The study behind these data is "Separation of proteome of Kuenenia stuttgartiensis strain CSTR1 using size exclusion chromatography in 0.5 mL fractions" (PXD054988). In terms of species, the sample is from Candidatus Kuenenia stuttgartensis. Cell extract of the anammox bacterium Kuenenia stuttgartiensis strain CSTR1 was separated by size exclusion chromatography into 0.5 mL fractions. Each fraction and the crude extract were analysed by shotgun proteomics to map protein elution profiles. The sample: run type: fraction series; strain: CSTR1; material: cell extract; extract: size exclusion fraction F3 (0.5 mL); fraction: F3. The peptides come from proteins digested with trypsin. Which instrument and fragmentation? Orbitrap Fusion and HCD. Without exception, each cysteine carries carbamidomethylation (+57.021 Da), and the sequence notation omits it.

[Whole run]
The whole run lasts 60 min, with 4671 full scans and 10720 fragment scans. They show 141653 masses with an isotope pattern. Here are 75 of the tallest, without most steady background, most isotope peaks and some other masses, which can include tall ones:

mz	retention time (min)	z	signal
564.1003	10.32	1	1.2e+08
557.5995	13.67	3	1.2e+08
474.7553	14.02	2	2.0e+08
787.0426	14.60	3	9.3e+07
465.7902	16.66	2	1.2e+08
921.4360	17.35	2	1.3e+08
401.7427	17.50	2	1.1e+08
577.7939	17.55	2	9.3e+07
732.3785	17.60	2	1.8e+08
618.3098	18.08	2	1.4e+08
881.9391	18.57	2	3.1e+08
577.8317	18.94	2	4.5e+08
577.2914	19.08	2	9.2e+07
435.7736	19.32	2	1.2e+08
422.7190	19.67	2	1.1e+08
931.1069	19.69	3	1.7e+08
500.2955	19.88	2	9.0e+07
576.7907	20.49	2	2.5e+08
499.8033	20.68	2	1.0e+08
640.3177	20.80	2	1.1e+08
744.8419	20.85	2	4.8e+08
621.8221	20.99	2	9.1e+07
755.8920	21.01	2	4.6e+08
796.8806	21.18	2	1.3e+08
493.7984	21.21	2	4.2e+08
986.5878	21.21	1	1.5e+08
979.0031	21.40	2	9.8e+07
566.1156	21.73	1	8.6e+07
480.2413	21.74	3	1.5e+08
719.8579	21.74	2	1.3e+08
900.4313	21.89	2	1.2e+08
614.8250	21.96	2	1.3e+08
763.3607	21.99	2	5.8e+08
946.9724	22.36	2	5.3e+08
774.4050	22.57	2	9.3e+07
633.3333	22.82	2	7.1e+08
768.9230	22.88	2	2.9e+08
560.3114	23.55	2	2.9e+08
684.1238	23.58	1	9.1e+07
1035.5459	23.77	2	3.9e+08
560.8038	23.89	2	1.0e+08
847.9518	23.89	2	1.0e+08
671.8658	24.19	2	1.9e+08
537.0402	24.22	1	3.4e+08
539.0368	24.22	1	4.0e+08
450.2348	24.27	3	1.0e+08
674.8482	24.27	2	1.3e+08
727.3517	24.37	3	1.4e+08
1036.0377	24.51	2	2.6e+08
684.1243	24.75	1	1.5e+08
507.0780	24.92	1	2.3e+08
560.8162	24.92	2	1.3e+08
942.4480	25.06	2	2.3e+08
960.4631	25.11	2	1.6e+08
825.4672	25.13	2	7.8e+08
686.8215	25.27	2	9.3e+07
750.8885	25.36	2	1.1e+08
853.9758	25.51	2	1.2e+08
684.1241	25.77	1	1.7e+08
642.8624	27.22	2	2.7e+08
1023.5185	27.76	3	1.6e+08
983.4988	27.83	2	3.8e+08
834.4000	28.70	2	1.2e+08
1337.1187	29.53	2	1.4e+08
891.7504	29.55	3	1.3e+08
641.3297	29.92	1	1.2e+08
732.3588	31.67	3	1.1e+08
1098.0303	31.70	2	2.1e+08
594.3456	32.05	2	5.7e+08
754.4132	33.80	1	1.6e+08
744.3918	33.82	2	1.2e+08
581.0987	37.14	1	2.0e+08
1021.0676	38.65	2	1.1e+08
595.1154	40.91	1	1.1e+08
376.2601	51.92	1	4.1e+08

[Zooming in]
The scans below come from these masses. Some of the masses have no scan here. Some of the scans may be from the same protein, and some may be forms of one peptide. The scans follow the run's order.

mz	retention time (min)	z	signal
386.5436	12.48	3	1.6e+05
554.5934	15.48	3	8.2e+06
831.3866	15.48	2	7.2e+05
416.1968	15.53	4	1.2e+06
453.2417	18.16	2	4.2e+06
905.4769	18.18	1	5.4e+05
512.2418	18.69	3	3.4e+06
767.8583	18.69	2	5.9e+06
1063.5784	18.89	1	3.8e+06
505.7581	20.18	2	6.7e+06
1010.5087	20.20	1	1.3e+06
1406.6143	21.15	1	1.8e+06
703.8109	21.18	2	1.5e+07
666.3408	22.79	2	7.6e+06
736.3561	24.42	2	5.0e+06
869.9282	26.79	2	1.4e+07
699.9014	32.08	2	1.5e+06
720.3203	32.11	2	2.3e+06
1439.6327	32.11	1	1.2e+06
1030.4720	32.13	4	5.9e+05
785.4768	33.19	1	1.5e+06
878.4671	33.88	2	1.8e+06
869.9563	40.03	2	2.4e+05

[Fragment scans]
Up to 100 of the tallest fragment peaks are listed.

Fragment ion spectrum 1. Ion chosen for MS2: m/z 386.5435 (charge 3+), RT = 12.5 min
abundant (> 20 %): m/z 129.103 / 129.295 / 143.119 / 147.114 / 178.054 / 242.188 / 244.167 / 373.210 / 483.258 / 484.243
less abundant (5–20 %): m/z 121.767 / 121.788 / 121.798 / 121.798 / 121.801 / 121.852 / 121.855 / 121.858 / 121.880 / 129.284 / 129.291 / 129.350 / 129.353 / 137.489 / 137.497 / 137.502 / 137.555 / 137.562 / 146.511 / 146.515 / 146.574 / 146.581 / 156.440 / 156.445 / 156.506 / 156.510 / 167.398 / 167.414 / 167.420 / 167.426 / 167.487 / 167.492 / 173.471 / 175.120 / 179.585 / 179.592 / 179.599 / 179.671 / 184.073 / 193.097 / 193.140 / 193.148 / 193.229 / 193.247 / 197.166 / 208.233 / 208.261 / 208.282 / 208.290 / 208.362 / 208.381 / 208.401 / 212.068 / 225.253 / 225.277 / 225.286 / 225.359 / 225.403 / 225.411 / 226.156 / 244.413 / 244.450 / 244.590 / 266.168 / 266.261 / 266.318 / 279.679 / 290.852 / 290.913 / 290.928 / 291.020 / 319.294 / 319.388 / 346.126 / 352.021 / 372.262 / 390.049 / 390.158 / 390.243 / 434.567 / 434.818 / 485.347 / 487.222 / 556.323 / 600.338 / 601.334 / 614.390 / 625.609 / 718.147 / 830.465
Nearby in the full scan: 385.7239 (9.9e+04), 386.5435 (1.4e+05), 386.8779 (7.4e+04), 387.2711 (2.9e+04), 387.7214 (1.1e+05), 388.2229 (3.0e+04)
Match: unidentified

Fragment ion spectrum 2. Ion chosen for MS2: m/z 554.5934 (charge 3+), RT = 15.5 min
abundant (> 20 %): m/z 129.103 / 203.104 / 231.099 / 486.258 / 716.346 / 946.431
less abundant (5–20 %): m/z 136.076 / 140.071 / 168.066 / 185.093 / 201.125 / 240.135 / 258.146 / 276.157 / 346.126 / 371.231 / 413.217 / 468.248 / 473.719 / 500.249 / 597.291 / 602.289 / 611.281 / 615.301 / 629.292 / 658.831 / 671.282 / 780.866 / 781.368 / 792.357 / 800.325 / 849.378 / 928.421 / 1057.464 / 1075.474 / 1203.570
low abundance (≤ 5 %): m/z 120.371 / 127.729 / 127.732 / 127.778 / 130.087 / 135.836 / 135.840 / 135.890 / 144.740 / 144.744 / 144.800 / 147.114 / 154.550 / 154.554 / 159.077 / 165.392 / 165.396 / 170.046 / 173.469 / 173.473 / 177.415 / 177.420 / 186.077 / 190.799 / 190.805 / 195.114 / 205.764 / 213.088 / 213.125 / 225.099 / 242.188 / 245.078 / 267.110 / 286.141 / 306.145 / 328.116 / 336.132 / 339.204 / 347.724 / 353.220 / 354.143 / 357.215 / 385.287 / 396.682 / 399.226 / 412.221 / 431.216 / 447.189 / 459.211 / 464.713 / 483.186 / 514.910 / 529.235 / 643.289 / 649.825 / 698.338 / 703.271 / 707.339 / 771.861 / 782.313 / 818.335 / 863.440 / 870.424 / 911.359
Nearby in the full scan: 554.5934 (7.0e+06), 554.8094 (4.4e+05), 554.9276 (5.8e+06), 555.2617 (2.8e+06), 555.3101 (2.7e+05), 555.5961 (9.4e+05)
Match: TEDIKEPGYESHEK 99%
Annotation: 147.11 = y1; 276.16 = y2; 413.22 = y3; 500.25 = y4; 629.29 = y5; 792.36 = y6; 396.68 = y6^2; 849.38 = y7; 946.43 = y8; 473.72 = y8^2; 1075.47 = y9; 1203.57 = y10; 602.29 = y10^2; 658.83 = y11^2; 780.87 = y13^2; 231.10 = b2; 346.13 = b3; 459.21 = b4; 716.35 = b6; 870.42 = b8; 129.10 = y1-H2O; 130.09 = y1-NH3; 258.15 = y2-H2O; 611.28 = y5-H2O; 306.15 = y5-H2O^2; 928.42 = y8-H2O; 464.71 = y8-H2O^2; 1057.46 = y9-H2O; 529.24 = y9-H2O^2; 649.83 = y11-H2O^2; 707.34 = y12-H2O^2; 771.86 = y13-H2O^2; 213.09 = b2-H2O; 328.12 = b3-H2O; 698.34 = b6-H2O; 203.10 = a2; 431.22 = a4; 225.10 = SH internal; 242.19 = IK internal; 245.08 = ED internal; 267.11 = HE internal; 336.13 = ESH-H2O internal; 353.22 = IKE-H2O internal; 354.14 = ESH internal; 357.22 = DIK internal; 371.23 = IKE internal; 412.22 = KEPG internal; 447.19 = EPGY internal; 483.19 = ESHE internal; 486.26 = EDIK internal; 671.28 = PGYESH internal; 136.08 = imm. Y; 781.37 = y13^2+i

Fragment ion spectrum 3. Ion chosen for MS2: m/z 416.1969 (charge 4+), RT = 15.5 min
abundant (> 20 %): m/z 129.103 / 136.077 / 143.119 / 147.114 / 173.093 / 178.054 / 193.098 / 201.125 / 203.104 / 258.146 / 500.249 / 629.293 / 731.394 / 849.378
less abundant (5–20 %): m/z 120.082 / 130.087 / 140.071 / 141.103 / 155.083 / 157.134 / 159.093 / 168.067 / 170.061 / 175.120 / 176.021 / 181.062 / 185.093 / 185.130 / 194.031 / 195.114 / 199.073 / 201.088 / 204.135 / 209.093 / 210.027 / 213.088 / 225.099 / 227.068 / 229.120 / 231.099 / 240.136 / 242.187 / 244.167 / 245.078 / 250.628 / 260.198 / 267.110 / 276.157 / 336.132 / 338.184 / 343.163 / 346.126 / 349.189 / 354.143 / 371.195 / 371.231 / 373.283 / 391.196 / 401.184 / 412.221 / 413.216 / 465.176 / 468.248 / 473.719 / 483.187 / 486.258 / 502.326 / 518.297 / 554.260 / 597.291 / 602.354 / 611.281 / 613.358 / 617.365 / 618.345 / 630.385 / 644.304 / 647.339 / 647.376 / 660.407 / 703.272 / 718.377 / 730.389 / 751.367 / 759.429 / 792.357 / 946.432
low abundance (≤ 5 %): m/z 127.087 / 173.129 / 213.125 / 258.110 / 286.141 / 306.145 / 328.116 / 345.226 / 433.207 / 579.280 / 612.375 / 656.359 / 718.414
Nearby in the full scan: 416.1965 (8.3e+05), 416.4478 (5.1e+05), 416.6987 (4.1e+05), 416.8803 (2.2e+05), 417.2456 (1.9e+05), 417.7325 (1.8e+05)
Same neutral mass as scan 2, at another charge and at about the same time. Shared peaks include scan 2's y2, y3, y4, y5, y6, y7, y8 and y8^2.
Match: TEDIKEPGYESHEK 99%
Annotation: 147.11 = y1; 276.16 = y2; 413.22 = y3; 500.25 = y4; 250.63 = y4^2; 629.29 = y5; 792.36 = y6; 849.38 = y7; 946.43 = y8; 473.72 = y8^2; 231.10 = b2; 346.13 = b3; 129.10 = y1-H2O; 130.09 = y1-NH3; 258.15 = y2-H2O; 611.28 = y5-H2O; 306.15 = y5-H2O^2; 213.09 = b2-H2O; 328.12 = b3-H2O; 203.10 = a2; 336.13 = ESH-H2O internal; 354.14 = ESH internal; 371.23 = IKE internal; 412.22 = KEPG internal; 483.19 = ESHE internal; 486.26 = EDIK internal; 136.08 = imm. Y

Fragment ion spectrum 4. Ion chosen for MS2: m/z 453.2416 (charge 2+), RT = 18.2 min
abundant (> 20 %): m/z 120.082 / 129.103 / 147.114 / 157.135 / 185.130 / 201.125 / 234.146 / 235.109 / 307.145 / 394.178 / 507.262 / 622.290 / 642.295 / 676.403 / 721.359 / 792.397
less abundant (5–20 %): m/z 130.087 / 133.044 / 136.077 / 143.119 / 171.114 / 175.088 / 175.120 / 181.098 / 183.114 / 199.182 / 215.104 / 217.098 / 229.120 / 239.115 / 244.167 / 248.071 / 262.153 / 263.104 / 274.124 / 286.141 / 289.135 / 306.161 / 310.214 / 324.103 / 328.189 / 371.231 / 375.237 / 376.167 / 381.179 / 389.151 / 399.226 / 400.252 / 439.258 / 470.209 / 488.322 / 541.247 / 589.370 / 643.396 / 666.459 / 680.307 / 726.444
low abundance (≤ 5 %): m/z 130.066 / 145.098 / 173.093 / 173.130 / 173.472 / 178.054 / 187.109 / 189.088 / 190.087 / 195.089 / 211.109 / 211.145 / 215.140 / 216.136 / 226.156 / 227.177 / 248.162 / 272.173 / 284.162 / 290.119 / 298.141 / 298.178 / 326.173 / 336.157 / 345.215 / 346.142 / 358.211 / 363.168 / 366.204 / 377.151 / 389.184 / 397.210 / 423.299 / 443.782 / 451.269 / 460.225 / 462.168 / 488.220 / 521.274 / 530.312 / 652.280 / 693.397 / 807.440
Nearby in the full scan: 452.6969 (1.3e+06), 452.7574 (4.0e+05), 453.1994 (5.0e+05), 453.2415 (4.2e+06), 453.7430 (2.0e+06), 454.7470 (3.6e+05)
Match: IAVDICSK 99%
Annotation: 147.11 = y1; 234.15 = y2; 394.18 = y3; 507.26 = y4; 622.29 = y5; 721.36 = y6; 792.40 = y7; 185.13 = b2; 399.23 = b4; 129.10 = y1-H2O; 130.09 = y1-NH3; 216.14 = y2-H2O; 376.17 = y3-H2O; 377.15 = y3-NH3; 157.14 = a2; 371.23 = a4; 143.12 = AV-CO internal; 171.11 = AV internal; 187.11 = VD-CO internal; 201.13 = DI-CO internal; 215.10 = VD internal; 229.12 = DI internal; 248.07 = CS internal; 274.12 = IC internal; 286.14 = AVD internal; 328.19 = VDI internal; 389.15 = DIC internal; 488.22 = VDIC internal; 133.04 = imm. C(cam)

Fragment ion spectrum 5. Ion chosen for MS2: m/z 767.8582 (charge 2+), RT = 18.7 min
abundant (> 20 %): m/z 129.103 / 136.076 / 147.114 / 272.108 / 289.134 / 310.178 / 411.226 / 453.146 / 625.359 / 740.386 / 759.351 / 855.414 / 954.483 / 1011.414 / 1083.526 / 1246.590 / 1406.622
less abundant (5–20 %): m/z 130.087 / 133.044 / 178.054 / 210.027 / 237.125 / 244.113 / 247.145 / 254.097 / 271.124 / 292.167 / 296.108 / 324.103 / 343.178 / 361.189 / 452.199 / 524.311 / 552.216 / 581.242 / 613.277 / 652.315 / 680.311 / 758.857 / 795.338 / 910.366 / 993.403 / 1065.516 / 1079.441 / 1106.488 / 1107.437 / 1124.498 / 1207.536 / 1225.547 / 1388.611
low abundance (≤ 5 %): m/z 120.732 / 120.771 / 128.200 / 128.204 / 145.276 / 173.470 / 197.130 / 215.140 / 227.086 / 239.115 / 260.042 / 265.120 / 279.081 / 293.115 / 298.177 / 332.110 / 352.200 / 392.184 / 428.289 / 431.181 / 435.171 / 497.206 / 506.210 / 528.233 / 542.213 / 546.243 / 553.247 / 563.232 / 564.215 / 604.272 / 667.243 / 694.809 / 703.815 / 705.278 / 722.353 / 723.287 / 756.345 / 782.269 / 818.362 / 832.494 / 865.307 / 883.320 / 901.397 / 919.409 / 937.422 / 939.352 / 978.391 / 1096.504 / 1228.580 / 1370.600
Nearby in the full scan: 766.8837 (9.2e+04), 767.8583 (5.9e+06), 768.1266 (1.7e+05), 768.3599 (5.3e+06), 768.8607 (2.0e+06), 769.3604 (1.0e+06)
Match: KCYEVDDTITYK 99%
Annotation: 147.11 = y1; 310.18 = y2; 411.23 = y3; 524.31 = y4; 625.36 = y5; 740.39 = y6; 855.41 = y7; 954.48 = y8; 1083.53 = y9; 1246.59 = y10; 1406.62 = y11; 703.82 = y11^2; 289.13 = b2; 452.20 = b3; 581.24 = b4; 680.31 = b5; 795.34 = b6; 910.37 = b7; 1011.41 = b8; 506.21 = b8^2; 1124.50 = b9; 1225.55 = b10; 613.28 = b10^2; 1388.61 = b11; 694.81 = b11^2; 129.10 = y1-H2O; 130.09 = y1-NH3; 292.17 = y2-H2O; 1065.52 = y9-H2O; 1228.58 = y10-H2O; 271.12 = b2-H2O; 272.11 = b2-NH3; 435.17 = b3-NH3; 563.23 = b4-H2O; 564.22 = b4-NH3; 993.40 = b8-H2O; 497.21 = b8-H2O^2; 1106.49 = b9-H2O; 1207.54 = b10-H2O; 604.27 = b10-H2O^2; 1370.60 = b11-H2O; 553.25 = a4; 652.32 = a5; 1096.50 = a9; 758.86 = precursor-H2O^2; 759.35 = precursor-NH3^2; 197.13 = TI-H2O internal; 215.14 = TI internal; 237.13 = TY-CO internal; 265.12 = TY internal; 293.12 = YE internal; 296.11 = CY-CO internal; 324.10 = CY internal; 332.11 = DDT internal; 392.18 = YEV internal; 431.18 = VDDT internal; 453.15 = CYE internal; 552.22 = CYEV internal; 133.04 = imm. C(cam); 136.08 = imm. Y

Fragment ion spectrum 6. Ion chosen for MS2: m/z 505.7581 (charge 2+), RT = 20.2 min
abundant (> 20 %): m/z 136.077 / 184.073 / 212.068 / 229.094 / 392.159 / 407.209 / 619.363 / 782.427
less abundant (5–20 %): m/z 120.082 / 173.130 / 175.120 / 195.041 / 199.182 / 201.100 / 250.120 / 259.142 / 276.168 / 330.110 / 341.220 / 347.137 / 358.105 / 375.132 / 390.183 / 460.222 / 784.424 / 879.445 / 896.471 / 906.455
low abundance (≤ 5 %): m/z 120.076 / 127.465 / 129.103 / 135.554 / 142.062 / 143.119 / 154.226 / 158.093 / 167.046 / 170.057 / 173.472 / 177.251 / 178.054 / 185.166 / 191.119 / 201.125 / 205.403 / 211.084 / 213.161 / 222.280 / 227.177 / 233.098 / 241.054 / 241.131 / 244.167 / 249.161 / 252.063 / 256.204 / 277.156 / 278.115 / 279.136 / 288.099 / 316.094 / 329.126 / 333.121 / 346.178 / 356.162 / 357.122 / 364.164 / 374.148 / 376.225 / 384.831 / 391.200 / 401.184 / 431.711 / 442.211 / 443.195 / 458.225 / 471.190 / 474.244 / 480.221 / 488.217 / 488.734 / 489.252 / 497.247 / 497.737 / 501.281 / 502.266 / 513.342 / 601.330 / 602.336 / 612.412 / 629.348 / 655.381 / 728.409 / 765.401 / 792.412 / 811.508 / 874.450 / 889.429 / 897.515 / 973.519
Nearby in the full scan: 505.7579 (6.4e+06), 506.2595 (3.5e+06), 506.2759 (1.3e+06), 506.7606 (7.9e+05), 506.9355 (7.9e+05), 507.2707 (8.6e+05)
Match: NNYLVMTR 99%
Annotation: 175.12 = y1; 276.17 = y2; 407.21 = y3; 619.36 = y5; 782.43 = y6; 896.47 = y7; 229.09 = b2; 392.16 = b3; 158.09 = y1-NH3; 259.14 = y2-NH3; 390.18 = y3-NH3; 489.25 = y4-NH3; 602.34 = y5-NH3; 765.40 = y6-NH3; 879.45 = y7-NH3; 211.08 = b2-H2O; 212.07 = b2-NH3; 374.15 = b3-H2O; 375.13 = b3-NH3; 488.22 = b4-NH3; 201.10 = a2; 364.16 = a3; 497.25 = precursor-NH3^2; 185.17 = LV-CO internal; 213.16 = LV internal; 233.10 = MT internal; 249.16 = YL-CO internal; 250.12 = NY-CO internal; 277.16 = YL internal; 278.12 = NY internal; 376.23 = YLV internal; 391.20 = NYL internal; 136.08 = imm. Y

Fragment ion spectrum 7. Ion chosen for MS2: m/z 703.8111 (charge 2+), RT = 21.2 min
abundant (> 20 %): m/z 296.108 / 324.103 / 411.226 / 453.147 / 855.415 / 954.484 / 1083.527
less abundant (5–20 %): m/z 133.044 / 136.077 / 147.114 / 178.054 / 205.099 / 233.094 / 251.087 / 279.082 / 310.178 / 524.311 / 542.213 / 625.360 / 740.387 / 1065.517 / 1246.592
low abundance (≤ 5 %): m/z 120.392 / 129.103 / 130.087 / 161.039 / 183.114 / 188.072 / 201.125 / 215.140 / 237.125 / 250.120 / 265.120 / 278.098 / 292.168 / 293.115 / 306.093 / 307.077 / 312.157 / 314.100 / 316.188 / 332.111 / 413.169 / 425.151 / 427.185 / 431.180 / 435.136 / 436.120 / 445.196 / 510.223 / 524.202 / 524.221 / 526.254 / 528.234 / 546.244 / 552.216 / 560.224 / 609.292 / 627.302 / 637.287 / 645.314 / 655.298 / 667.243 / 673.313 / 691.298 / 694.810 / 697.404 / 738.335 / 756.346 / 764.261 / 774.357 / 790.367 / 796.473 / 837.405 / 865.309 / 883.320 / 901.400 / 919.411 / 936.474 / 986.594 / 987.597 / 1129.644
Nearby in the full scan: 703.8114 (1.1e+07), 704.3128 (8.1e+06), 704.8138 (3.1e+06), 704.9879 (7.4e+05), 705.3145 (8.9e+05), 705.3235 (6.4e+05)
Compared with scan 5, this peptide measures about 128.09 Da lighter. Recurring here: scan 5's y3, y4, y5, y6, y7, y8, y9 and y10. Shifted by that mass: scan 5's b3 to 324.10 (b2 here), b4 to 453.15 (b3 here), b5 to 552.22 (b4 here), b6 to 667.24 (b5 here), b8 to 883.32 (b7 here).
Match: CYEVDDTITYK 99%
Annotation: 147.11 = y1; 310.18 = y2; 411.23 = y3; 524.31 = y4; 625.36 = y5; 740.39 = y6; 855.42 = y7; 954.48 = y8; 1083.53 = y9; 1246.59 = y10; 324.10 = b2; 453.15 = b3; 552.22 = b4; 667.24 = b5; 883.32 = b7; 129.10 = y1-H2O; 130.09 = y1-NH3; 292.17 = y2-H2O; 837.41 = y7-H2O; 936.47 = y8-H2O; 1065.52 = y9-H2O; 306.09 = b2-H2O; 435.14 = b3-H2O; 764.26 = b6-H2O; 865.31 = b7-H2O; 133.04 = a1; 296.11 = a2; 425.15 = a3; 524.22 = a4; 694.81 = precursor-H2O^2; 215.14 = TI internal; 237.13 = TY-CO internal; 265.12 = TY internal; 293.12 = YE internal; 314.10 = DDT-H2O internal; 316.19 = TIT internal; 332.11 = DDT internal; 431.18 = VDDT internal; 445.20 = DDTI internal; 136.08 = imm. Y

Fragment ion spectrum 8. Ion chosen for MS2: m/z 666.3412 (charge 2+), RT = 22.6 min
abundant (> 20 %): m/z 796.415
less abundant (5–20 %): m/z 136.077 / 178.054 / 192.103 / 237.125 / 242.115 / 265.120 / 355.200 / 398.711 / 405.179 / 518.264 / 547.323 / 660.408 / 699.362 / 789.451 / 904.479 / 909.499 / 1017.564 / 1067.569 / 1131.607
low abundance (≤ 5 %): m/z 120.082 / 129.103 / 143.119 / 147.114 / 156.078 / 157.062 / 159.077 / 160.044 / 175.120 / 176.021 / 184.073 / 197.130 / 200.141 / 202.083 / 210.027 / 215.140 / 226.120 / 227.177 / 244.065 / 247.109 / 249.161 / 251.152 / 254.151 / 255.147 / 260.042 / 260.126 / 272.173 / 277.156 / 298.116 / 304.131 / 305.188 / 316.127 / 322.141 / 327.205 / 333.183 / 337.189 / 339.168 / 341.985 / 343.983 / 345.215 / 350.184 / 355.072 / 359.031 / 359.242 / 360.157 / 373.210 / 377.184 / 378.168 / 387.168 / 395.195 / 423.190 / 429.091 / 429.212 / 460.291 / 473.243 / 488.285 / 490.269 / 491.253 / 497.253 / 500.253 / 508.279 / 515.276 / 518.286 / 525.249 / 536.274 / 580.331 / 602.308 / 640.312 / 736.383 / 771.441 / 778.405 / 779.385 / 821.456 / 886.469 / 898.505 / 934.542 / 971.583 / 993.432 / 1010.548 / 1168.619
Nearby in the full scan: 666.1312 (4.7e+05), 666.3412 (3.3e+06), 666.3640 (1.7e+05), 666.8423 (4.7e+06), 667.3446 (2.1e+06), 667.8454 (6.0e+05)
Match: YTGTLPPSGWPR 99%
Annotation: 175.12 = y1; 272.17 = y2; 515.28 = y4; 602.31 = y5; 699.36 = y6; 350.18 = y6^2; 796.42 = y7; 398.71 = y7^2; 909.50 = y8; 1010.55 = y9; 1067.57 = y10; 1168.62 = y11; 265.12 = b2; 322.14 = b3; 423.19 = b4; 536.27 = b5; 255.15 = y2-NH3; 778.41 = y7-H2O; 779.39 = y7-NH3; 247.11 = b2-H2O; 304.13 = b3-H2O; 405.18 = b4-H2O; 518.26 = b5-H2O; 237.13 = a2; 395.20 = a4; 508.28 = a5; 159.08 = TG internal; 197.13 = TL-H2O internal; 215.14 = TL internal; 242.12 = PSG internal; 260.13 = TGT internal; 339.17 = PPSG internal; 373.21 = TGTL internal; 525.25 = PPSGW internal; 136.08 = imm. Y

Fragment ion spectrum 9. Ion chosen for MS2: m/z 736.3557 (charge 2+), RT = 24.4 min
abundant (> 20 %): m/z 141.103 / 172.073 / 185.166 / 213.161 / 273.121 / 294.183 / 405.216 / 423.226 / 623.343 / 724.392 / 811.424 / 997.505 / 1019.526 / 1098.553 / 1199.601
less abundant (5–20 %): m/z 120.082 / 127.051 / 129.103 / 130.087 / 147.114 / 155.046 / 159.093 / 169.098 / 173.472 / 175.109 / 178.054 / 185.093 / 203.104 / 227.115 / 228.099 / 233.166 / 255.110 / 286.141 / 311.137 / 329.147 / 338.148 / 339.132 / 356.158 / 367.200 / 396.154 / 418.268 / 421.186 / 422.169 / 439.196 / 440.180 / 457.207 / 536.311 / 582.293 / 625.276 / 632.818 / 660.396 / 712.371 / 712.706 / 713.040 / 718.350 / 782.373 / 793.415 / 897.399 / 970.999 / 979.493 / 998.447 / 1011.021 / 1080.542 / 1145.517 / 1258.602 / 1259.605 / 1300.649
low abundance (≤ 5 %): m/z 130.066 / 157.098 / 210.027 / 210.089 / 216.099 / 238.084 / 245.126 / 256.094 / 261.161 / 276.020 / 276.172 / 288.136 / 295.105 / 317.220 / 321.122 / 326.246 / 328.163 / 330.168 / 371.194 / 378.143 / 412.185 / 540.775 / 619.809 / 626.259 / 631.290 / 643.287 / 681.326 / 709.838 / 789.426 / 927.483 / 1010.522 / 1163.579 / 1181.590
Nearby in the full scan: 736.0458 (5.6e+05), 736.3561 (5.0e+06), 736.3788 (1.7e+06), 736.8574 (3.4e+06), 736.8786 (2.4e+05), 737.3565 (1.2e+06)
Match: GNTTTWSTSIEFK 99%
Annotation: 147.11 = y1; 294.18 = y2; 423.23 = y3; 536.31 = y4; 623.34 = y5; 724.39 = y6; 811.42 = y7; 997.51 = y8; 1098.55 = y9; 1199.60 = y10; 1300.65 = y11; 172.07 = b2; 273.12 = b3; 129.10 = y1-H2O; 130.09 = y1-NH3; 276.17 = y2-H2O; 405.22 = y3-H2O; 793.42 = y7-H2O; 979.49 = y8-H2O; 1080.54 = y9-H2O; 540.78 = y9-H2O^2; 1181.59 = y10-H2O; 155.05 = b2-NH3; 255.11 = b3-H2O; 256.09 = b3-NH3; 356.16 = b4-H2O; 457.21 = b5-H2O; 643.29 = b6-H2O; 245.13 = a3; 175.11 = TT-CO internal; 185.09 = TT-H2O internal; 203.10 = TT internal; 216.10 = NT internal; 288.14 = TW internal; 330.17 = SIE internal; 120.08 = imm. F; 159.09 = imm. W

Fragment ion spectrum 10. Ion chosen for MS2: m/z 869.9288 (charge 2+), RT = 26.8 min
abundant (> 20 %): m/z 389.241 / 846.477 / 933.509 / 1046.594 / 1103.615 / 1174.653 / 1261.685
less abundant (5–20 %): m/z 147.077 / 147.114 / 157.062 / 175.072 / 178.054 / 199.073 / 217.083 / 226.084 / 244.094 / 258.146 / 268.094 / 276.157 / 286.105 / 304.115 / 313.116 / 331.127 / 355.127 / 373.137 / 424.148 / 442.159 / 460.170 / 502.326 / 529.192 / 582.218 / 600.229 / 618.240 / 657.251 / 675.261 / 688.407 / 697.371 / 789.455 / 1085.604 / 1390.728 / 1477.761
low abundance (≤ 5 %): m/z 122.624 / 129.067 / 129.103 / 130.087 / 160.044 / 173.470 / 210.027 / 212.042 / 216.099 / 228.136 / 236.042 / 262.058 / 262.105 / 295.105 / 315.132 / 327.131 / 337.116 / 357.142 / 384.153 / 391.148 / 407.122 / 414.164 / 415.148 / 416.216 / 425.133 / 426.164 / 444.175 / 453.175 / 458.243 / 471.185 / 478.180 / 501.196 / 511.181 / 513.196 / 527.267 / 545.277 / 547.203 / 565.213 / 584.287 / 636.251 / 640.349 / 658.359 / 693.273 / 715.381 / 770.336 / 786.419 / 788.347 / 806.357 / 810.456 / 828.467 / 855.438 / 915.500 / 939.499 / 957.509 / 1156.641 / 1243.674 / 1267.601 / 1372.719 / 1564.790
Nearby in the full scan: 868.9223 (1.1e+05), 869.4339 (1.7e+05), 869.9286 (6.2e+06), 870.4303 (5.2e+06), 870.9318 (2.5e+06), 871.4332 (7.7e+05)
Match: SSSSESAGLSGTWLLEK 99%
Annotation: 147.11 = y1; 276.16 = y2; 389.24 = y3; 502.33 = y4; 688.41 = y5; 789.46 = y6; 846.48 = y7; 933.51 = y8; 1046.59 = y9; 1103.62 = y10; 1174.65 = y11; 1261.69 = y12; 1390.73 = y13; 1477.76 = y14; 1564.79 = y15; 175.07 = b2; 262.11 = b3; 478.18 = b5; 565.21 = b6; 636.25 = b7; 693.27 = b8; 806.36 = b9; 129.10 = y1-H2O; 130.09 = y1-NH3; 258.15 = y2-H2O; 828.47 = y7-H2O; 915.50 = y8-H2O; 1085.60 = y10-H2O; 1156.64 = y11-H2O; 1243.67 = y12-H2O; 1372.72 = y13-H2O; 157.06 = b2-H2O; 244.09 = b3-H2O; 331.13 = b4-H2O; 460.17 = b5-H2O; 547.20 = b6-H2O; 618.24 = b7-H2O; 675.26 = b8-H2O; 788.35 = b9-H2O; 147.08 = a2; 129.07 = AG internal; 199.07 = SE-H2O internal; 216.10 = SAG internal; 217.08 = SE internal; 286.11 = SSE-H2O internal; 304.12 = SSE internal; 391.15 = SSSE internal; 458.24 = GTWL internal

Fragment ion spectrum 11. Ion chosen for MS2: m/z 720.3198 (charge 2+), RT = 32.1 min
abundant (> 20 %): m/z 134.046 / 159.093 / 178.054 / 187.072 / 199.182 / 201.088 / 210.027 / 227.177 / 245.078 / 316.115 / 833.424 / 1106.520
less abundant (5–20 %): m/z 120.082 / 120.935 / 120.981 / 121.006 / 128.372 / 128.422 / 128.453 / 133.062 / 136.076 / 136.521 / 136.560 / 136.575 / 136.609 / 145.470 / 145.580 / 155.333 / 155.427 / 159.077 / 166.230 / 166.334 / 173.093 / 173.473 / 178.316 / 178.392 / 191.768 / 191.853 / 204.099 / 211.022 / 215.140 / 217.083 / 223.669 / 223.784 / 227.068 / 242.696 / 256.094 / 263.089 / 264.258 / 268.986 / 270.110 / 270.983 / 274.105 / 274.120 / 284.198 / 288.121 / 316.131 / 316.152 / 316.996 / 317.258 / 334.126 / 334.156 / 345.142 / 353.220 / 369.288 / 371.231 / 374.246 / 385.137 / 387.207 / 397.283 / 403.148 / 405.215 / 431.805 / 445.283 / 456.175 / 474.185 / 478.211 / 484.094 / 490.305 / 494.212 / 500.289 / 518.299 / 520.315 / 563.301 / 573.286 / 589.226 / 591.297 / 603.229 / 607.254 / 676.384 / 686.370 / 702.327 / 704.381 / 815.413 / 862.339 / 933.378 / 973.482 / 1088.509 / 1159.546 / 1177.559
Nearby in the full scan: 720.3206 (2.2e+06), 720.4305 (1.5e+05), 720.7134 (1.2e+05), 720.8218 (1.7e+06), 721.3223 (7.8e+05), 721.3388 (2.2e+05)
Match: LIGSFWEGTDAED 99%
Annotation: 134.05 = y1; 263.09 = y2; 334.13 = y3; 227.18 = b2; 284.20 = b3; 371.23 = b4; 518.30 = b5; 704.38 = b6; 833.42 = b7; 1106.52 = b10; 1177.56 = b11; 245.08 = y2-H2O; 316.12 = y3-H2O; 353.22 = b4-H2O; 500.29 = b5-H2O; 686.37 = b6-H2O; 815.41 = b7-H2O; 973.48 = b9-H2O; 1088.51 = b10-H2O; 1159.55 = b11-H2O; 199.18 = a2; 490.31 = a5; 676.38 = a6; 256.09 = GTD-H2O internal; 270.11 = EGT-H2O internal; 274.11 = GTD internal; 288.12 = EGT internal; 345.14 = GTDA internal; 403.15 = EGTD internal; 405.22 = IGSF internal; 478.21 = GSFW internal; 120.08 = imm. F; 159.09 = imm. W

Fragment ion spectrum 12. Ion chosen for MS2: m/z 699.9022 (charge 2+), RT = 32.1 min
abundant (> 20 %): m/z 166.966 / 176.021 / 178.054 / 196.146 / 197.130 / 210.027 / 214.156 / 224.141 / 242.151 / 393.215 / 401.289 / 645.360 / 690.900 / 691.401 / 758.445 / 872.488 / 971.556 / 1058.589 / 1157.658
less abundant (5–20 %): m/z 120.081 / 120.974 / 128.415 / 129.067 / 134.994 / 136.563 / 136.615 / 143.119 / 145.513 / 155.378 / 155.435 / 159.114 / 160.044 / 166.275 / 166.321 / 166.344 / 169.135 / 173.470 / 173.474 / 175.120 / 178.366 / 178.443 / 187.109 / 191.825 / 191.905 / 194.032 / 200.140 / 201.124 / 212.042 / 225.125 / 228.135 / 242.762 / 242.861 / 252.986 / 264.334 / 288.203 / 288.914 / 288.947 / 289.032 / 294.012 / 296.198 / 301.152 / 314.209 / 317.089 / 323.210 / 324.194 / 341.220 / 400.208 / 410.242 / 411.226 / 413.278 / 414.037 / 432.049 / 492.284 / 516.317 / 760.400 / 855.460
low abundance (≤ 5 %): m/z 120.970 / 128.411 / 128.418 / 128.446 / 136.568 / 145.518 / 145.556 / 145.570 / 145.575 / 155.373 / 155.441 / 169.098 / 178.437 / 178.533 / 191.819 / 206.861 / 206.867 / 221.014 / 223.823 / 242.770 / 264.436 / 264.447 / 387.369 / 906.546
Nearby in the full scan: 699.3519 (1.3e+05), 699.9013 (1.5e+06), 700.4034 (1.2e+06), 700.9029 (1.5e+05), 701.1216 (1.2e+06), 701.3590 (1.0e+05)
Match: QIVSVNLEDLLR 99%
Annotation: 175.12 = y1; 288.20 = y2; 401.29 = y3; 516.32 = y4; 645.36 = y5; 758.45 = y6; 872.49 = y7; 971.56 = y8; 1058.59 = y9; 1157.66 = y10; 242.15 = b2; 341.22 = b3; 855.46 = y7-NH3; 224.14 = b2-H2O; 225.13 = b2-NH3; 323.21 = b3-H2O; 324.19 = b3-NH3; 410.24 = b4-H2O; 411.23 = b4-NH3; 214.16 = a2; 690.90 = precursor-H2O^2; 159.11 = VS-CO internal; 169.10 = VS-H2O internal; 187.11 = VS internal; 200.14 = NL-CO internal; 228.14 = NL internal; 301.15 = SVN internal; 691.40 = precursor-H2O^2+i

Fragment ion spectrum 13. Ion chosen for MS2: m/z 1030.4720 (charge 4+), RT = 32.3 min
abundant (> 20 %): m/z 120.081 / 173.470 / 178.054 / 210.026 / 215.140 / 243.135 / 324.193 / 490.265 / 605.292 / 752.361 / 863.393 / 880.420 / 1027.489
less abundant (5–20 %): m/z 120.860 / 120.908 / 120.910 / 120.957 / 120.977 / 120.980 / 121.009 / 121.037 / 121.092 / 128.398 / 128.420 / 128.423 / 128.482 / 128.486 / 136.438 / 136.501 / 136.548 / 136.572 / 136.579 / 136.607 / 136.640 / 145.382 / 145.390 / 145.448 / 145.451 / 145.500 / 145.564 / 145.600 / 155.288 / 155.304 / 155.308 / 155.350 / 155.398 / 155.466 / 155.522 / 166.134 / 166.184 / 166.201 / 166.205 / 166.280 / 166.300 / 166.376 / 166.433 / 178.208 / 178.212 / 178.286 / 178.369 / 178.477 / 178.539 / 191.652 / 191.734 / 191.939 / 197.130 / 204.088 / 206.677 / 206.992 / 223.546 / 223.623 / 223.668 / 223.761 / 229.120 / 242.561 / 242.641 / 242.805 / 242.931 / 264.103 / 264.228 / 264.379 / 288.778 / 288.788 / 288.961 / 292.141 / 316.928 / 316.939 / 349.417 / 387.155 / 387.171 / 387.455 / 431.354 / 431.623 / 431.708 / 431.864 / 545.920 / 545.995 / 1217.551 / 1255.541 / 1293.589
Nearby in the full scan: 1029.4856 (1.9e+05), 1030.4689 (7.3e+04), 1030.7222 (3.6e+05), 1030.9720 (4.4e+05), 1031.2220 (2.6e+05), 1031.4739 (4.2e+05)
Match: EIVEGYDIDDGEREDWKETNVIDEEIFQFN(deam)GNTAK 55%
Annotation: 490.27 = y5; 605.29 = y6; 752.36 = y7; 880.42 = y8; 1027.49 = y9; 243.14 = b2; 863.39 = y8-NH3; 431.71 = y8-H2O^2; 324.19 = b3-H2O; 215.14 = a2; 120.08 = imm. F

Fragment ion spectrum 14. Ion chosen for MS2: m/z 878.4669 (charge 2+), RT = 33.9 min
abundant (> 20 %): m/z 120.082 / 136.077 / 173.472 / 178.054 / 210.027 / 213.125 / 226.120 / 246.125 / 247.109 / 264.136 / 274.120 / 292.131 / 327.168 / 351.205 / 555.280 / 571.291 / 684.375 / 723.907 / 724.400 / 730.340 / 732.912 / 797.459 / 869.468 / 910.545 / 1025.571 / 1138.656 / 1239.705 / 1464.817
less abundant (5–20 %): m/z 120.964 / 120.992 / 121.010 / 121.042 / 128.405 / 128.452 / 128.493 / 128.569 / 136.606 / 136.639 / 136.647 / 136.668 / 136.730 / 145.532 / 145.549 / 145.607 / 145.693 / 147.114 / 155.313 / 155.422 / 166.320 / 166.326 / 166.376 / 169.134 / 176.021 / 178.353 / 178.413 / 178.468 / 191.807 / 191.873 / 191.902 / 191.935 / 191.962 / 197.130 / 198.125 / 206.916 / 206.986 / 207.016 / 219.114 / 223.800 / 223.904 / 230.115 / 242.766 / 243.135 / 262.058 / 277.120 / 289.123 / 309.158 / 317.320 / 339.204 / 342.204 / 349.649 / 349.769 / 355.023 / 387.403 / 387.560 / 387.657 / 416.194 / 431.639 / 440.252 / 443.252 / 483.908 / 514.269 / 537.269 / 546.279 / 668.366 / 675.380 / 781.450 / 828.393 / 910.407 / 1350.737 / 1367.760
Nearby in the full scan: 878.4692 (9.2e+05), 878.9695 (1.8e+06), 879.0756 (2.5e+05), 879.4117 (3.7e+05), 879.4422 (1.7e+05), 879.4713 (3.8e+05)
Match: QYPQTLDILIGYGFK 99%
Annotation: 147.11 = y1; 351.21 = y3; 514.27 = y4; 571.29 = y5; 684.38 = y6; 797.46 = y7; 910.55 = y8; 1025.57 = y9; 1138.66 = y10; 1239.71 = y11; 1367.76 = y12; 1464.82 = y13; 732.91 = y13^2; 292.13 = b2; 1350.74 = y12-NH3; 675.38 = y12-H2O^2; 723.91 = y13-H2O^2; 724.40 = y13-NH3^2; 274.12 = b2-H2O; 828.39 = b7-H2O; 264.14 = a2; 869.47 = precursor-H2O^2; 198.13 = PQ-CO internal; 226.12 = PQ internal; 230.12 = QT internal; 309.16 = PQT-H2O internal; 327.17 = PQT internal; 342.20 = LDI internal; 440.25 = PQTL internal; 443.25 = TLDI internal; 555.28 = PQTLD internal; 668.37 = PQTLDI internal; 120.08 = imm. F; 136.08 = imm. Y

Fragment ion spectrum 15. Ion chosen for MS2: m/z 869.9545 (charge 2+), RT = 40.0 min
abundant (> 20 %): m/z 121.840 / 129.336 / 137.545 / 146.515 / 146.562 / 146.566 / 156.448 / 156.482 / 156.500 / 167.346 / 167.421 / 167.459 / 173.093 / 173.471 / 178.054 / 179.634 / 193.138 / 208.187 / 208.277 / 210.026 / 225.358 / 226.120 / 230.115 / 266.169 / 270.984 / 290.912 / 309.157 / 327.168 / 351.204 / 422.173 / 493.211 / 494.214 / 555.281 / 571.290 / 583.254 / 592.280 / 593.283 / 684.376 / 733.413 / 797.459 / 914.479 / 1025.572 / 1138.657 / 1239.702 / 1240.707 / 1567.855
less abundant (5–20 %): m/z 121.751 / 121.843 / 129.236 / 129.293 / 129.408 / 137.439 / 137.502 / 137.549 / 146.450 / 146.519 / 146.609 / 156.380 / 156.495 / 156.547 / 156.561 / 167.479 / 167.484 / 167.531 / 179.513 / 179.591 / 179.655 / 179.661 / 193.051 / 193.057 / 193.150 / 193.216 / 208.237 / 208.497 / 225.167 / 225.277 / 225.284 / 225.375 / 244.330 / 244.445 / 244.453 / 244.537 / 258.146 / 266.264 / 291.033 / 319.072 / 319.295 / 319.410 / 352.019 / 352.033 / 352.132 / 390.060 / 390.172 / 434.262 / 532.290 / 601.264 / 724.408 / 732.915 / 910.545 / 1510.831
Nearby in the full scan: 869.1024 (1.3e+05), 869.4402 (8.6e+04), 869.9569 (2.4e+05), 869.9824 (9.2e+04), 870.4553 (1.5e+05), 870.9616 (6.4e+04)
Compared with scan 14, the neutral mass is about 17.02 Da lighter. Shared peaks include that scan's y5, y6, y7, y8, y9, y10, y11 and y13^2.
Match: (pyro)-QYPQTLDILIGYGFK 99%
Annotation: 351.20 = y3; 571.29 = y5; 684.38 = y6; 797.46 = y7; 910.55 = y8; 1025.57 = y9; 1138.66 = y10; 1239.70 = y11; 732.92 = y13^2; 601.26 = b5; 583.25 = b5-H2O; 733.41 = y13^2+i; 1240.71 = y11+i

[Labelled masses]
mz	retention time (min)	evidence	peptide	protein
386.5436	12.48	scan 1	unknown	-
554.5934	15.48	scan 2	TEDIKEPGYESHEK	Lipocalin-like domain-containing protein (Q1PUW4)
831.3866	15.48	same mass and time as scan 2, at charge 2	TEDIKEPGYESHEK	Lipocalin-like domain-containing protein (Q1PUW4)
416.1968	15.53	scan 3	TEDIKEPGYESHEK	Lipocalin-like domain-containing protein (Q1PUW4)
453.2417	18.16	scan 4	IAVDICSK	RPL31
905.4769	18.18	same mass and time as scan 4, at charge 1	IAVDICSK	RPL31
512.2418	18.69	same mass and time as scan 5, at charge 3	KCYEVDDTITYK	Lipocalin-like domain-containing protein (Q1PUW4)
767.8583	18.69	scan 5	KCYEVDDTITYK	Lipocalin-like domain-containing protein (Q1PUW4)
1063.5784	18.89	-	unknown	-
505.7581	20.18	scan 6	NNYLVMTR	Lipocalin-like domain-containing protein (Q1PUW4)
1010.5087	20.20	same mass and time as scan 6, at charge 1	NNYLVMTR	Lipocalin-like domain-containing protein (Q1PUW4)
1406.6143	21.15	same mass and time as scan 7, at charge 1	CYEVDDTITYK	Lipocalin-like domain-containing protein (Q1PUW4)
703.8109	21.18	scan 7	CYEVDDTITYK	Lipocalin-like domain-containing protein (Q1PUW4)
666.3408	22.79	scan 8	YTGTLPPSGWPR	Lipocalin-like domain-containing protein (Q1PUW4)
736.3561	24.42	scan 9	GNTTTWSTSIEFK	Lipocalin-like domain-containing protein (Q1PUW4)
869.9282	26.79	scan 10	SSSSESAGLSGTWLLEK	Lipocalin-like domain-containing protein (Q1PUW4)
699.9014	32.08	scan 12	QIVSVNLEDLLR	Putative membrane protein (Q1Q4S6)
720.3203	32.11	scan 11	LIGSFWEGTDAED	Lipocalin-like domain-containing protein (Q1PUW4)
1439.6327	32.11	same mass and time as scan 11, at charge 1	LIGSFWEGTDAED	Lipocalin-like domain-containing protein (Q1PUW4)
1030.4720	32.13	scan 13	EIVEGYDIDDGEREDWKETNVIDEEIFQFN(deam)GNTAK (uncertain)	Lipocalin-like domain-containing protein (Q1PUW4), if the peptide is right
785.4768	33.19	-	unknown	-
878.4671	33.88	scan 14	QYPQTLDILIGYGFK	Putative membrane protein (Q1Q4S6)
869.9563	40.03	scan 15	(pyro)-QYPQTLDILIGYGFK	Putative membrane protein (Q1Q4S6)

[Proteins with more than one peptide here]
- Scans 2, 3, 5, 6, 7, 8, 9, 10 and 11: 8 peptides of Lipocalin-like domain-containing protein (KsCSTR_01900, Q1PUW4, Kuenenia stuttgartiensis). These scans cover residues 43-59, 101-112, 118-165 and 173-184 of its 188 residues. Scan 13 may belong here too.
- Scans 12, 14 and 15: 2 peptides of Putative membrane protein (KsCSTR_32020, Q1Q4S6, Kuenenia stuttgartiensis). These scans cover residues 531-545 and 567-578 of its 585 residues.